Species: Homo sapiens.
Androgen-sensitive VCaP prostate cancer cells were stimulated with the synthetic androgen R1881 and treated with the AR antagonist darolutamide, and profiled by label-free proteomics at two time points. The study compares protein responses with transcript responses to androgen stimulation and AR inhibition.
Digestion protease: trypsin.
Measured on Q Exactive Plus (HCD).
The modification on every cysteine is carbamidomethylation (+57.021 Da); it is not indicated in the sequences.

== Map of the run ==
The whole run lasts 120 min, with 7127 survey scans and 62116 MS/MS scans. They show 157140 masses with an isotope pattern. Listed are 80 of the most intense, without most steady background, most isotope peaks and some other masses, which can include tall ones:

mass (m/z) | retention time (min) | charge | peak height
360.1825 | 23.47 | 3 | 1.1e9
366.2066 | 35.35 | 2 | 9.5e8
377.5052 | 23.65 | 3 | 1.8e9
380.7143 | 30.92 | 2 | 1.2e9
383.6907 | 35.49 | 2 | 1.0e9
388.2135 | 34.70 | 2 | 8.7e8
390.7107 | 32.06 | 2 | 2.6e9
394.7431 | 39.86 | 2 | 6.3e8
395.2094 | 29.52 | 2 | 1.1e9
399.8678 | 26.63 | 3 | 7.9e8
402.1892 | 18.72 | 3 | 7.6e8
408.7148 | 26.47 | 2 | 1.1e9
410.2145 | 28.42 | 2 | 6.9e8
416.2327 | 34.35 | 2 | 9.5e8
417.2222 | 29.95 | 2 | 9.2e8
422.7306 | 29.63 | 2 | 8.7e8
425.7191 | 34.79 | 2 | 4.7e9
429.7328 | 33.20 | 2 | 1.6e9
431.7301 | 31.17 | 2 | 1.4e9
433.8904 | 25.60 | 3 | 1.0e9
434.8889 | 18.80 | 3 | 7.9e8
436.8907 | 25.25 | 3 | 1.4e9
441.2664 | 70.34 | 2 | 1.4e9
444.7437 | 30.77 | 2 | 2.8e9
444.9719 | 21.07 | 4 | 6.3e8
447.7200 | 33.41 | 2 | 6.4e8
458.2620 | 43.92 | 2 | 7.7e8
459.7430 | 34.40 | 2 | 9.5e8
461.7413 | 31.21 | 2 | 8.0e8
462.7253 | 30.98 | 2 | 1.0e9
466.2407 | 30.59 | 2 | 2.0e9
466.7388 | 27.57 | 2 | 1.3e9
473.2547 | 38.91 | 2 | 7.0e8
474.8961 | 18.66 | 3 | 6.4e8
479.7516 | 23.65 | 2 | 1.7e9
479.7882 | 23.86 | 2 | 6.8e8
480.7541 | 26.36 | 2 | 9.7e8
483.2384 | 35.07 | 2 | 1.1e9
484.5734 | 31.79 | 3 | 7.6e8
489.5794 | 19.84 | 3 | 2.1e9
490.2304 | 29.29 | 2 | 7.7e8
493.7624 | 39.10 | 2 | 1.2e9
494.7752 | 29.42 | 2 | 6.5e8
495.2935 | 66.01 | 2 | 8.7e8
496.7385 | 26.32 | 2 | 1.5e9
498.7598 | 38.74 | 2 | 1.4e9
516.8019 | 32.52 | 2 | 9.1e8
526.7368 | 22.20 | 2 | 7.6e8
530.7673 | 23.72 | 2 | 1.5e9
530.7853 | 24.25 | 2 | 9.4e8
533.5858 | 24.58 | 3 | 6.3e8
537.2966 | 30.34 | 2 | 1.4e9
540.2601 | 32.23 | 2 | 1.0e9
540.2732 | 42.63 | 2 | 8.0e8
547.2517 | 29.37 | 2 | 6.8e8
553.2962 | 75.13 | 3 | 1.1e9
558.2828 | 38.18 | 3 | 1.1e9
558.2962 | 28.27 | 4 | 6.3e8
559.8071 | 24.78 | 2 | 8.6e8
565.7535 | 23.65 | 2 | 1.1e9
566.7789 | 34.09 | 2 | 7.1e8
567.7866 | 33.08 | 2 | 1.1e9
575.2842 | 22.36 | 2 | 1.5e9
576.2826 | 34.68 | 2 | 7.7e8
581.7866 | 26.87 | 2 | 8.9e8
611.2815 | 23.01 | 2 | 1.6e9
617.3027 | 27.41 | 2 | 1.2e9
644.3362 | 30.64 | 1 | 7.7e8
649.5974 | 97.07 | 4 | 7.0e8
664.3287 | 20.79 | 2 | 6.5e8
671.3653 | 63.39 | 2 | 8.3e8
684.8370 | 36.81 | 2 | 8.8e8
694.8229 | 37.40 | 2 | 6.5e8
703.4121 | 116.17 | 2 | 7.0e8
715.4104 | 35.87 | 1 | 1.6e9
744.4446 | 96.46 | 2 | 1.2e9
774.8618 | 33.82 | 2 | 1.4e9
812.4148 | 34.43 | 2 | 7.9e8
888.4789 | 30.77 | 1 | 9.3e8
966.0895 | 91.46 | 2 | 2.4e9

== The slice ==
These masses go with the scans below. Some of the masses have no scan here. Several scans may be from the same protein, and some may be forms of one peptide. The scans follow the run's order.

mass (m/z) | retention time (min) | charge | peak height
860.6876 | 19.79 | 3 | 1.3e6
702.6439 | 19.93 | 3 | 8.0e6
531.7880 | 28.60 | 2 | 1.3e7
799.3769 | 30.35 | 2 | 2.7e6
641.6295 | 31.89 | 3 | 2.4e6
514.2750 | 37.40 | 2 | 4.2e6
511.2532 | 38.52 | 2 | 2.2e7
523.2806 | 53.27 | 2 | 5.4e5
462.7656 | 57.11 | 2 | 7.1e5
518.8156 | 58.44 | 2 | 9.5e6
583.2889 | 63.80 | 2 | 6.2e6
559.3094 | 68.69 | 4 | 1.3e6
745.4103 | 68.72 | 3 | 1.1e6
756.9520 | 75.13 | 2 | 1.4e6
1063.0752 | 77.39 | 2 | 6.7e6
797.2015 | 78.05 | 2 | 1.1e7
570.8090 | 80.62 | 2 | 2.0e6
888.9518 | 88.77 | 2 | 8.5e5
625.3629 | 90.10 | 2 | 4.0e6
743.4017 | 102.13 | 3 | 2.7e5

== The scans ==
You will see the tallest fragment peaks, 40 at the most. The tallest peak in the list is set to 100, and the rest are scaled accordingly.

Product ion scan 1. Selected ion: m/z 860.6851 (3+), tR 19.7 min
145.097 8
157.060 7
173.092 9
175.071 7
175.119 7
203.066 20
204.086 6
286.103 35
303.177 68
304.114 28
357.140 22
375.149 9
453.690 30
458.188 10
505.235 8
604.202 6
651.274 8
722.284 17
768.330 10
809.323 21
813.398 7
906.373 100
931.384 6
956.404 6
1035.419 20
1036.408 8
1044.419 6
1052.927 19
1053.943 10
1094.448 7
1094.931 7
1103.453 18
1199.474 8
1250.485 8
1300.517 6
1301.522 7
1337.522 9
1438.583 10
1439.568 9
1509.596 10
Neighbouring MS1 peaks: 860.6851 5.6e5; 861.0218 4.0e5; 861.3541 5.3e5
Fragment matches: 175.12 (y1 +R), 303.18 (y2 +Q), 505.24 (y4 +SD), 722.28 (y6 +GC), 809.32 (y7 +S), 906.37 (y8 +P), 453.69 (y8++), 1035.42 (y9 +E), 1250.49 (y11 +SQ), 1337.52 (y12 +S), 1438.58 (y13 +T), 1509.60 (y14 +A), 931.38 (y18++), 1052.93 (y21++ +GGE), 1103.45 (y22++ +T), 203.07 (b2 +SD), 304.11 (b3 +T), 375.15 (b4 +A), 1044.42 (y21-NH3++), 1094.45 (y22-H2O++), 1094.93 (y22-NH3++), 286.10 (b3-H2O), 357.14 (b4-H2O), 458.19 (b5-H2O), 175.07 (a2), 145.10 (internal TA-CO), 173.09 (internal TA), 604.20 (internal PSGCSD)
Rank 1: SDTATGGESAGHATSSQEPSGCSDQR
Match probability: 0.99
Also possible: none in contention
From: UBX domain-containing protein 4 (UBXN4, Q92575)

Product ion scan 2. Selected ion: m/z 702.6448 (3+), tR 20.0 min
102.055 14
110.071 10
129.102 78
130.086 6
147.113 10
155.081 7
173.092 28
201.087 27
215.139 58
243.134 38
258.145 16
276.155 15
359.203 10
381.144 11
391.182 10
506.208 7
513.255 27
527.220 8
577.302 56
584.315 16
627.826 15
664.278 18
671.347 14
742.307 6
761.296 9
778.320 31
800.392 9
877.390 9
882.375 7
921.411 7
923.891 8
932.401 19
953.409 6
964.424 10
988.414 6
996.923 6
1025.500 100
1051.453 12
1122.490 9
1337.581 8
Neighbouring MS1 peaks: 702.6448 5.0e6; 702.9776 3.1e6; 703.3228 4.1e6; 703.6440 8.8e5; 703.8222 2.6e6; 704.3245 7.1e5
Fragment matches: 147.11 (y1 +K), 276.16 (y2 +E), 391.18 (y3 +D), 506.21 (y4 +D), 664.28 (y6 +GT), 778.32 (y7 +N), 877.39 (y8 +V), 964.42 (y9 +S), 1051.45 (y10 +S), 1122.49 (y11 +A), 1337.58 (y13 +SQ), 932.40 (y18++), 996.92 (y19++ +E), 243.13 (b2 +IE), 129.10 (y1-H2O), 130.09 (y1-NH3), 258.15 (y2-H2O), 761.30 (y7-NH3), 923.89 (y18-NH3++), 988.41 (y19-NH3++), 215.14 (a2), 102.06 (immonium E), 110.07 (immonium H)
Rank 1: IETSSNHSQASSVNGTDDEK
Match probability: 0.99
Also possible: none in contention
From: a variant or close relative of Homer protein homolog 2 (HOMER2, Q9NSB8)

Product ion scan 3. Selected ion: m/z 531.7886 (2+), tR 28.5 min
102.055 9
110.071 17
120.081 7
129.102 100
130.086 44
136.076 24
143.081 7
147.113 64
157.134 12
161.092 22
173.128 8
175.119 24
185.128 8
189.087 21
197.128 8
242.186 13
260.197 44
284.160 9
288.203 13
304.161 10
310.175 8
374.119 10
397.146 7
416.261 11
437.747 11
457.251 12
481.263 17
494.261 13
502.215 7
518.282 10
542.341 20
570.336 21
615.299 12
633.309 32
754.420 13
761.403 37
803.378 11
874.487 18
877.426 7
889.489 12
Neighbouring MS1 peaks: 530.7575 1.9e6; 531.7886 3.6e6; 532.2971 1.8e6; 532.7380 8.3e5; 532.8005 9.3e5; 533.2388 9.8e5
Fragment matches: 147.11 (y1 +K), 260.20 (y2 +L), 518.28 (y4 +EE), 633.31 (y5 +D), 761.40 (y6 +K), 874.49 (y7 +L), 437.75 (y7++), 481.26 (y8++ +S), 189.09 (b2 +TS), 803.38 (b7), 129.10 (y1-H2O), 130.09 (y1-NH3), 242.19 (y2-H2O), 615.30 (y5-H2O), 284.16 (b3-H2O), 161.09 (a2), 374.12 (internal DEE), 502.22 (internal KDEE), 102.06 (immonium E)
Rank 1: TSLKDEELK
Match probability: 0.99
Also possible: none in contention
From: Protein unc-13 homolog B (UNC13B, O14795)

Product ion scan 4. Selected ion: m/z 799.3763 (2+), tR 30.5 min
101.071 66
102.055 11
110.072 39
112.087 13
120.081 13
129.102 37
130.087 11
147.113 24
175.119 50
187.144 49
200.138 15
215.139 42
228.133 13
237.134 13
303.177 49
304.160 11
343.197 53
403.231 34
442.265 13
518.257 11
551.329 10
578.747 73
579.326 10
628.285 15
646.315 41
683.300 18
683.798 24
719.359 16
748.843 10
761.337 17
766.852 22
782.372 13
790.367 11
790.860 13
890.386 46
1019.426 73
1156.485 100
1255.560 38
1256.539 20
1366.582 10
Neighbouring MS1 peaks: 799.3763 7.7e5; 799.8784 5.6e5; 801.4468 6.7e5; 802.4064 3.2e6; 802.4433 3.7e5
Fragment matches: 175.12 (y1 +R), 304.16 (y2 +E), 403.23 (y3 +V), 518.26 (y4 +D), 646.32 (y5 +Q), 761.34 (y6 +D), 890.39 (y7 +E), 1019.43 (y8 +E), 1156.49 (y9 +H), 578.75 (y9++), 1255.56 (y10 +V), 628.29 (y10++), 748.84 (y12++ +LQ), 215.14 (b2 +TL), 343.20 (b3 +Q), 442.27 (b4 +V), 579.33 (b5 +H), 1366.58 (y11-NH3), 683.30 (y11-H2O++), 683.80 (y11-NH3++), 187.14 (a2), 551.33 (a5), 790.37 (prec-H2O++), 790.86 (prec-NH3++), 200.14 (internal QV-CO), 228.13 (internal QV), 237.13 (internal VH), 101.07 (immonium Q), 102.06 (immonium E), 110.07 (immonium H), 112.09 (immonium R-NH3)
Rank 1: TLQVHEEDQDVER
Match probability: 0.99
Also possible: none in contention
From: ATP-binding cassette sub-family B member 6 (ABCB6, Q9NP58)

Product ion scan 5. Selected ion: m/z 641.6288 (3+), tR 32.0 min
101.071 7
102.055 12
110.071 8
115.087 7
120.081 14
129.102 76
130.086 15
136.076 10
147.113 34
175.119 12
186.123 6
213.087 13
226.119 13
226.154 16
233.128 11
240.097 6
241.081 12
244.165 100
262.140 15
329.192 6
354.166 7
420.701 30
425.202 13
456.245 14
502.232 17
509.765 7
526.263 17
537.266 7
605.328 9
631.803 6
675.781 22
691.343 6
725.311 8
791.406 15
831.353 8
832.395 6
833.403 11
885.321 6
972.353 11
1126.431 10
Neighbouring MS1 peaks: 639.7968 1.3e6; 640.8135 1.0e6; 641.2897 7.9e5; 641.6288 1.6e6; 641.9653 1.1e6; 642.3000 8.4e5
Fragment matches: 147.11 (y1 +K), 244.17 (y2 +P), 456.25 (y4 +PD), 833.40 (y15++), 129.10 (y1-H2O), 130.09 (y1-NH3), 226.15 (y2-H2O), 240.10 (b2-H2O), 241.08 (b2-NH3), 885.32 (b7-NH3), 972.35 (b8-NH3), 1126.43 (b10-NH3), 675.78 (b12-H2O++), 725.31 (b13-H2O++), 831.35 (b15-H2O++), 101.07 (a1), 213.09 (internal PD), 226.12 (internal PQ), 537.27 (internal PQVPD), 102.06 (immonium E)
Rank 1: QEEEDRDSPGPQVPDPK
Match probability: 0.90
Also possible: none in contention
From: Pleckstrin homology-like domain family B member 3 (PHLDB3, Q6NSJ2)

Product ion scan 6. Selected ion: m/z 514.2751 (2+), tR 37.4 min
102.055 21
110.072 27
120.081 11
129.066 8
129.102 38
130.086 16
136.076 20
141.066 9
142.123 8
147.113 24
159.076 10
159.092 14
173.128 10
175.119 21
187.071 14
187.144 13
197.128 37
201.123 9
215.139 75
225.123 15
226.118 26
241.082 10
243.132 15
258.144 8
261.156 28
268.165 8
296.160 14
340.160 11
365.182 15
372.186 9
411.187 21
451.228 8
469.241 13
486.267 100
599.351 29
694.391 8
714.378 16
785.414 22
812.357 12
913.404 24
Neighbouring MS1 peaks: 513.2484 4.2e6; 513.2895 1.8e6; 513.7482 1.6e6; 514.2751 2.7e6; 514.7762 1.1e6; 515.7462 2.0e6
Fragment matches: 147.11 (y1 +K), 261.16 (y2 +N), 486.27 (y4 +PQ), 599.35 (y5 +L), 714.38 (y6 +D), 785.41 (y7 +A), 243.13 (b2 +EL), 129.10 (y1-H2O), 130.09 (y1-NH3), 372.19 (y3-NH3), 469.24 (y4-NH3), 225.12 (b2-H2O), 296.16 (b3-H2O), 411.19 (b4-H2O), 102.06 (a1), 215.14 (a2), 159.08 (internal AD-CO), 187.07 (internal AD), 226.12 (internal PQ), 340.16 (internal PQN)
Rank 1: ELADLPQNK
Match probability: 0.99
Also possible: none in contention
From: CDKN2A-interacting protein (CDKN2AIP, Q9NXV6)

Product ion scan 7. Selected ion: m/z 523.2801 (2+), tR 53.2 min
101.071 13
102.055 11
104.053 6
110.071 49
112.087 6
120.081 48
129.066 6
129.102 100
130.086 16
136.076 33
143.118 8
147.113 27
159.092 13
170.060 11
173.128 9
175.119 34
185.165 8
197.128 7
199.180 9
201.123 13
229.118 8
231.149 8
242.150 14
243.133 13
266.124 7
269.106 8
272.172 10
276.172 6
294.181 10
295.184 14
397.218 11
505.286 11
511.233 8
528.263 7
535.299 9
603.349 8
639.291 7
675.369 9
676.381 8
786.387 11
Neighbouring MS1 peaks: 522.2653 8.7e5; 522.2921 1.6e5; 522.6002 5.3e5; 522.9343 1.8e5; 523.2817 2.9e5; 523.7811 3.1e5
Fragment matches: 397.22 (y3 +HQL), 528.26 (y4 +M), 276.17 (b2 +KF), 786.39 (b6), 242.15 (y2-H2O), 243.13 (y2-NH3), 511.23 (y4-NH3), 639.29 (y5-H2O), 101.07 (immonium Q), 102.06 (immonium E), 104.05 (immonium M), 110.07 (immonium H), 120.08 (immonium F)
Rank 1: KFLEMHQL
Match probability: 0.99
Also possible: none in contention
From: Phosphoserine aminotransferase (PSAT1, Q9Y617)

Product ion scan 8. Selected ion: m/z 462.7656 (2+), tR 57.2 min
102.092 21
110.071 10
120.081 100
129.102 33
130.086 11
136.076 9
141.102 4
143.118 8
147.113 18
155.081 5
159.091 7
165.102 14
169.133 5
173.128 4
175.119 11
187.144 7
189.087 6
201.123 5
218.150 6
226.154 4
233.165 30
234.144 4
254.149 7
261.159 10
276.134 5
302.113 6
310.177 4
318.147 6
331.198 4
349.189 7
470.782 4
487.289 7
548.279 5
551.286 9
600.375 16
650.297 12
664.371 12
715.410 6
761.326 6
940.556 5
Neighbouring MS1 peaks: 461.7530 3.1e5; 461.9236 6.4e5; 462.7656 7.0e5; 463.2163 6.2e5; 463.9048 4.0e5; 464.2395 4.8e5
Fragment matches: 147.11 (y1 +K), 234.14 (y2 +S), 551.29 (y5 +GM[+15.9949]I), 664.37 (y6 +I), 261.16 (b2 +LF), 129.10 (y1-H2O), 130.09 (y1-NH3), 487.29 (y5-CH4SO), 600.38 (y6-CH4SO), 233.17 (a2), 173.13 (internal IS-CO), 201.12 (internal IS), 318.15 (internal IGM[+15.9949]), 120.08 (immonium F)
Rank 1: LFIGM[+15.9949]ISK
Match probability: 0.99
Also possible: none in contention
From: CUGBP Elav-like family member 1 (CELF1, Q92879)

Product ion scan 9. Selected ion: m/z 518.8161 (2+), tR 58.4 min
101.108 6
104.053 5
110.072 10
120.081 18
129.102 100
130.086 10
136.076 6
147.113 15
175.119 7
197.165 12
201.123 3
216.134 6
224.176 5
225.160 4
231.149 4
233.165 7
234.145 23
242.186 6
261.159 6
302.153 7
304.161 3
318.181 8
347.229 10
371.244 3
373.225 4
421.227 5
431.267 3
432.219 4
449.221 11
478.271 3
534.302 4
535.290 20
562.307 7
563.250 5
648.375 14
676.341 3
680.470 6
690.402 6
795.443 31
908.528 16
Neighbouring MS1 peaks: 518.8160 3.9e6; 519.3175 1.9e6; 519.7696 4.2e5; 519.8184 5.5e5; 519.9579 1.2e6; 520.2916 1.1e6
Fragment matches: 147.11 (y1 +K), 234.15 (y2 +S), 347.23 (y3 +I), 478.27 (y4 +M), 535.29 (y5 +G), 648.38 (y6 +I), 795.44 (y7 +F), 908.53 (y8 +L), 242.19 (b2 +KL), 690.40 (b6), 129.10 (y1-H2O), 130.09 (y1-NH3), 216.13 (y2-H2O), 224.18 (b2-H2O), 225.16 (b2-NH3), 371.24 (b3-H2O), 101.11 (a1), 201.12 (internal IS), 233.17 (internal LF-CO), 261.16 (internal LF), 302.15 (internal IGM), 318.18 (internal FIG), 431.27 (internal LFIG), 449.22 (internal FIGM), 104.05 (immonium M), 120.08 (immonium F)
Rank 1: KLFIGMISK
Match probability: 0.99
Also possible: none in contention
From: CUGBP Elav-like family member 1 (CELF1, Q92879)

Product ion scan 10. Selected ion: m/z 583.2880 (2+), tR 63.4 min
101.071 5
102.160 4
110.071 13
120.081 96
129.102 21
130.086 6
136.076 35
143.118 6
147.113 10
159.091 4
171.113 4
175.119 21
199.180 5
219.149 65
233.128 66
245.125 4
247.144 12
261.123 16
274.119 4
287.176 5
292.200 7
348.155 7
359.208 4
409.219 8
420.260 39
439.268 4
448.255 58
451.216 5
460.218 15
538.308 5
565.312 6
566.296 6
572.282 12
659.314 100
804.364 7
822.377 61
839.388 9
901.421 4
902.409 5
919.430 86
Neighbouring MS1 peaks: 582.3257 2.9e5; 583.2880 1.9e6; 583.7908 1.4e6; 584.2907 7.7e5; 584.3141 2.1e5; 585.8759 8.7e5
Fragment matches: 175.12 (y1 +R), 409.22 (y3 +FS), 572.28 (y4 +Y), 659.31 (y5 +S), 822.38 (y6 +Y), 919.43 (y7 +P), 460.22 (y7++), 247.14 (b2 +FV), 245.13 (y2-NH3), 804.36 (y6-H2O), 901.42 (y7-H2O), 902.41 (y7-NH3), 451.22 (y7-H2O++), 219.15 (a2), 233.13 (internal PY-CO), 261.12 (internal PY), 348.16 (internal PYS), 120.08 (immonium F), 136.08 (immonium Y)
Rank 1: FVPYSYFSR
Match probability: 0.99
Also possible: none in contention
From: Oxysterol-binding protein 1 (OSBP, P22059)

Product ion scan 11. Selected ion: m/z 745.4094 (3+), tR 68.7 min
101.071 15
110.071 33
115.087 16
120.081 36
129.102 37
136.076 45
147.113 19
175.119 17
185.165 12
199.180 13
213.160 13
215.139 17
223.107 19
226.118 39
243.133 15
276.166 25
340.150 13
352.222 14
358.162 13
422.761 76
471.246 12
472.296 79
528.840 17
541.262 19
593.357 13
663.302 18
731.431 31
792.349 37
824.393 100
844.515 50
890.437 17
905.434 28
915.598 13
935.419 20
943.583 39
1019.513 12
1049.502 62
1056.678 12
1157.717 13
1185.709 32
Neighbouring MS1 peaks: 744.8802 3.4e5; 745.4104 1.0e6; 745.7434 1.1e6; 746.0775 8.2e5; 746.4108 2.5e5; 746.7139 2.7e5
Fragment matches: 147.11 (y1 +K), 541.26 (y5), 824.39 (y7 +PW), 1049.50 (y9 +PQ), 731.43 (b7), 844.52 (b8 +L), 422.76 (b8++), 943.58 (b9 +V), 472.30 (b9++), 528.84 (b10++ +L), 1185.71 (b11 +E), 593.36 (b11++), 129.10 (y1-H2O), 935.42 (y8-NH3), 1157.72 (a11), 185.17 (internal LV-CO), 213.16 (internal LV), 215.14 (internal LE-CO), 226.12 (internal PQ), 243.13 (internal LE), 101.07 (immonium Q), 110.07 (immonium H), 136.08 (immonium Y)
Rank 1: HLRPGGILVLEPQPWSSYGK
Match probability: 0.90
Also possible: none in contention
From: 7SK snRNA methylphosphate capping enzyme (MEPCE, Q7L2J0)

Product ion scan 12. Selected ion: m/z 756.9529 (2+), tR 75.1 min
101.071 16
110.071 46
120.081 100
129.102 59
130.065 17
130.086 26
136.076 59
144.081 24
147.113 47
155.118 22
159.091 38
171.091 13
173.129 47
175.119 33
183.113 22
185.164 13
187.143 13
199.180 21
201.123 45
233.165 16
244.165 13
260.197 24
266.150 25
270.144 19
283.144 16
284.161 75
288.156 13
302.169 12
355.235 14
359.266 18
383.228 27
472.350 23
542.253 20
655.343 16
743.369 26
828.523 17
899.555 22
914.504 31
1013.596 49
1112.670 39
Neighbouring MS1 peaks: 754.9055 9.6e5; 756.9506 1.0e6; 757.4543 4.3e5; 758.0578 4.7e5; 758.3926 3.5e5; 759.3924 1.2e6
Fragment matches: 147.11 (y1 +K), 260.20 (y2 +I), 359.27 (y3 +V), 472.35 (y4 +L), 828.52 (y7 +DQI), 899.56 (y8 +A), 1013.60 (y9 +N), 1112.67 (y10 +V), 201.12 (b2 +LS), 302.17 (b3 +T), 129.10 (y1-H2O), 130.09 (y1-NH3), 183.11 (b2-H2O), 284.16 (b3-H2O), 383.23 (b4-H2O), 173.13 (a2), 270.14 (internal STV-H2O), 288.16 (internal STV), 355.24 (internal QIL), 101.07 (immonium Q)
Rank 1: LSTVVNADQILVIK
Match probability: 0.99
Also possible: none in contention
From: ATP-binding cassette sub-family B member 6 (ABCB6, Q9NP58)

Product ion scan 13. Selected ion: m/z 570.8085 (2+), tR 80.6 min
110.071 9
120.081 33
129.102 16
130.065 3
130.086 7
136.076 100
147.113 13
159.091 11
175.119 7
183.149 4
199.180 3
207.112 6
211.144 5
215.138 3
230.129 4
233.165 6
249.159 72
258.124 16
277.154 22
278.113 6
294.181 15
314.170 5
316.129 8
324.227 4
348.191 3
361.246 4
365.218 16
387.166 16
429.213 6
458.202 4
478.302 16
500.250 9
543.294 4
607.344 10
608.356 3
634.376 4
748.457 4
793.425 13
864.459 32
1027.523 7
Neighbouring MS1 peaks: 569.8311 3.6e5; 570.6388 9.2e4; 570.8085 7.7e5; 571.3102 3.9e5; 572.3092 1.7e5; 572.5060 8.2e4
Fragment matches: 147.11 (y1 +K), 294.18 (y2 +F), 365.22 (y3 +A), 478.30 (y4 +L), 607.34 (y5 +E), 793.43 (y6 +W), 864.46 (y7 +A), 1027.52 (y8 +Y), 277.15 (b2 +LY), 348.19 (b3 +A), 129.10 (y1-H2O), 130.09 (y1-NH3), 249.16 (a2), 230.13 (internal AW-CO), 258.12 (internal AW), 314.17 (internal ELA), 316.13 (internal WE), 387.17 (internal AWE), 429.21 (internal WEL), 500.25 (internal AWEL), 120.08 (immonium F), 136.08 (immonium Y), 159.09 (immonium W)
Rank 1: LYAWELAFK
Match probability: 0.99
Also possible: none in contention
From: Multidrug resistance-associated protein 1 (ABCC1, P33527)

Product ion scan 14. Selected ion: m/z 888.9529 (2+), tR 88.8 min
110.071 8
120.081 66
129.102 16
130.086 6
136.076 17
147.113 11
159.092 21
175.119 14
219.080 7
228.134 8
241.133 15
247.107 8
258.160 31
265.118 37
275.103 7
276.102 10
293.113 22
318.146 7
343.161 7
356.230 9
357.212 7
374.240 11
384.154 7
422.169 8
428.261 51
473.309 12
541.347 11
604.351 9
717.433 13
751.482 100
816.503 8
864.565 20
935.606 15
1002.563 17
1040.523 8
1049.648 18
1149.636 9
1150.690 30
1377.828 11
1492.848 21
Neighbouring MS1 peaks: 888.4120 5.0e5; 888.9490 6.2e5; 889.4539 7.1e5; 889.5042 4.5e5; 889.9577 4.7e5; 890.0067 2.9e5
Fragment matches: 147.11 (y1 +K), 374.24 (y3 +QV), 473.31 (y4 +V), 604.35 (y5 +M), 717.43 (y6 +L), 816.50 (y7 +V), 1002.56 (y9 +GE), 1149.64 (y10 +F), 293.11 (b2 +EY), 129.10 (y1-H2O), 130.09 (y1-NH3), 356.23 (y3-H2O), 357.21 (y3-NH3), 275.10 (b2-H2O), 422.17 (b3-H2O), 265.12 (a2), 120.08 (immonium F), 136.08 (immonium Y)
Rank 1: EYFSTFGEVLMVQVK
Match probability: 0.99
Also possible: none in contention
From: TAR DNA-binding protein 43 (TARDBP, Q13148)
Probably mixed in: WVDGGLTNALPILPVGR (2+), giving 175.12 (y1), 428.26 (y4), 541.35 (y5), 751.48 (y7), 864.57 (y8), 935.61 (y9), 1049.65 (y10), 1150.69 (y11), 1377.83 (y14), 1492.85 (y15)

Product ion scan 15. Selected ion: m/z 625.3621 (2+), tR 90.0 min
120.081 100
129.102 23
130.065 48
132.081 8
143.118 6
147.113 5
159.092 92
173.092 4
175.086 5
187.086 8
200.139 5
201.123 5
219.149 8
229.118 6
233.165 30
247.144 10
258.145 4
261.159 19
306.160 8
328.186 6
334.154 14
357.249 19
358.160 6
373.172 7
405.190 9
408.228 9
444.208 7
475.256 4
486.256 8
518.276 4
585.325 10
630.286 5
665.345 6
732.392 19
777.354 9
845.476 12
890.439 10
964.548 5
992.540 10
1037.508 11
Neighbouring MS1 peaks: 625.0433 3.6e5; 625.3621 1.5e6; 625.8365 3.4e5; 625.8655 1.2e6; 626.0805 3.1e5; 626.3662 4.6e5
Fragment matches: 147.11 (y1 +K), 357.25 (y3 +PL), 964.55 (y8), 173.09 (b2 +AT), 129.10 (y1-H2O), 328.19 (internal LDV), 475.26 (internal LDVF), 120.08 (immonium F)
Rank 1: ATLDVFFVPLK
Match probability: 0.90
Also possible: none in contention
From: CDKN2A-interacting protein (CDKN2AIP, Q9NXV6)

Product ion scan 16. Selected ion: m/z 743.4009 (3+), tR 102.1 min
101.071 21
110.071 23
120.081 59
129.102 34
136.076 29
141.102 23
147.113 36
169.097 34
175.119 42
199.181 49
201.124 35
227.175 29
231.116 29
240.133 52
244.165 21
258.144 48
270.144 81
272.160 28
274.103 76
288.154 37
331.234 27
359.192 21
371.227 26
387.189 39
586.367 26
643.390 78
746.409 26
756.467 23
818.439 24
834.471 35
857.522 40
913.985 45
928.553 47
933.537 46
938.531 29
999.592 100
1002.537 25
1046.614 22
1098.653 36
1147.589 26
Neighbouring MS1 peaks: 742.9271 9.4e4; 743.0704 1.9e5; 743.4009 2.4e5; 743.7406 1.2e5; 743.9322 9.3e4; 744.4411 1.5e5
Fragment matches: 147.11 (y1 +K), 331.23 (y3 +AI), 913.99 (y17++), 288.15 (b3 +SSL), 129.10 (y1-H2O), 834.47 (y8-H2O), 270.14 (b3-H2O), 110.07 (immonium H)
Rank 1: SSLLSALLAEM[+15.9949]DKVEGHVAIK via the M+1 peak
Match probability: 0.60
Also possible: none in contention
From: Multidrug resistance-associated protein 1 (ABCC1, P33527), if the peptide is right

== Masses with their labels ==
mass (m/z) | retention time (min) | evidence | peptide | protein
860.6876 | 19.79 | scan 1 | SDTATGGESAGHATSSQEPSGCSDQR | UBXN4
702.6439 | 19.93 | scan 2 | IETSSNHSQASSVNGTDDEK | a variant or close relative of HOMER2
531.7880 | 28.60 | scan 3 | TSLKDEELK | UNC13B
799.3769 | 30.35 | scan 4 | TLQVHEEDQDVER | ABCB6
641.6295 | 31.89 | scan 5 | QEEEDRDSPGPQVPDPK | PHLDB3
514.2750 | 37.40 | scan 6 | ELADLPQNK | CDKN2AIP
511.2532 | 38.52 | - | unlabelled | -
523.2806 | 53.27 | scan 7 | KFLEMHQL | PSAT1
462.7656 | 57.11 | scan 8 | LFIGM[+15.9949]ISK | CELF1
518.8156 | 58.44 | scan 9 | KLFIGMISK | CELF1
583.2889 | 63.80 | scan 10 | FVPYSYFSR | OSBP
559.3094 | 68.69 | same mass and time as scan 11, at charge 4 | HLRPGGILVLEPQPWSSYGK | MEPCE
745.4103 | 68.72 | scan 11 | HLRPGGILVLEPQPWSSYGK | MEPCE
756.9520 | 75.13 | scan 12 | LSTVVNADQILVIK | ABCB6
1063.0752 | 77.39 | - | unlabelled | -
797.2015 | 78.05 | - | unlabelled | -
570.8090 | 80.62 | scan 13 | LYAWELAFK | ABCC1
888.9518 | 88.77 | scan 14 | EYFSTFGEVLMVQVK | TARDBP
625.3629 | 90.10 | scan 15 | ATLDVFFVPLK | CDKN2AIP
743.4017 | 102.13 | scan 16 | SSLLSALLAEM[+15.9949]DKVEGHVAIK via the M+1 peak (uncertain) | ABCC1, if the peptide is right

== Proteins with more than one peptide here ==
- Scans 4 and 12: 2 peptides of ATP-binding cassette sub-family B member 6 (ABCB6, Q9NP58). These scans cover residues 215-227 and 785-798 of its 842 residues.
- Scans 6 and 15: 2 peptides of CDKN2A-interacting protein (CDKN2AIP, Q9NXV6). These scans cover residues 476-495 of its 580 residues.
- Scans 8 and 9: 2 peptides of CUGBP Elav-like family member 1 (CELF1, Q92879). These scans cover residues 109-117 of its 486 residues.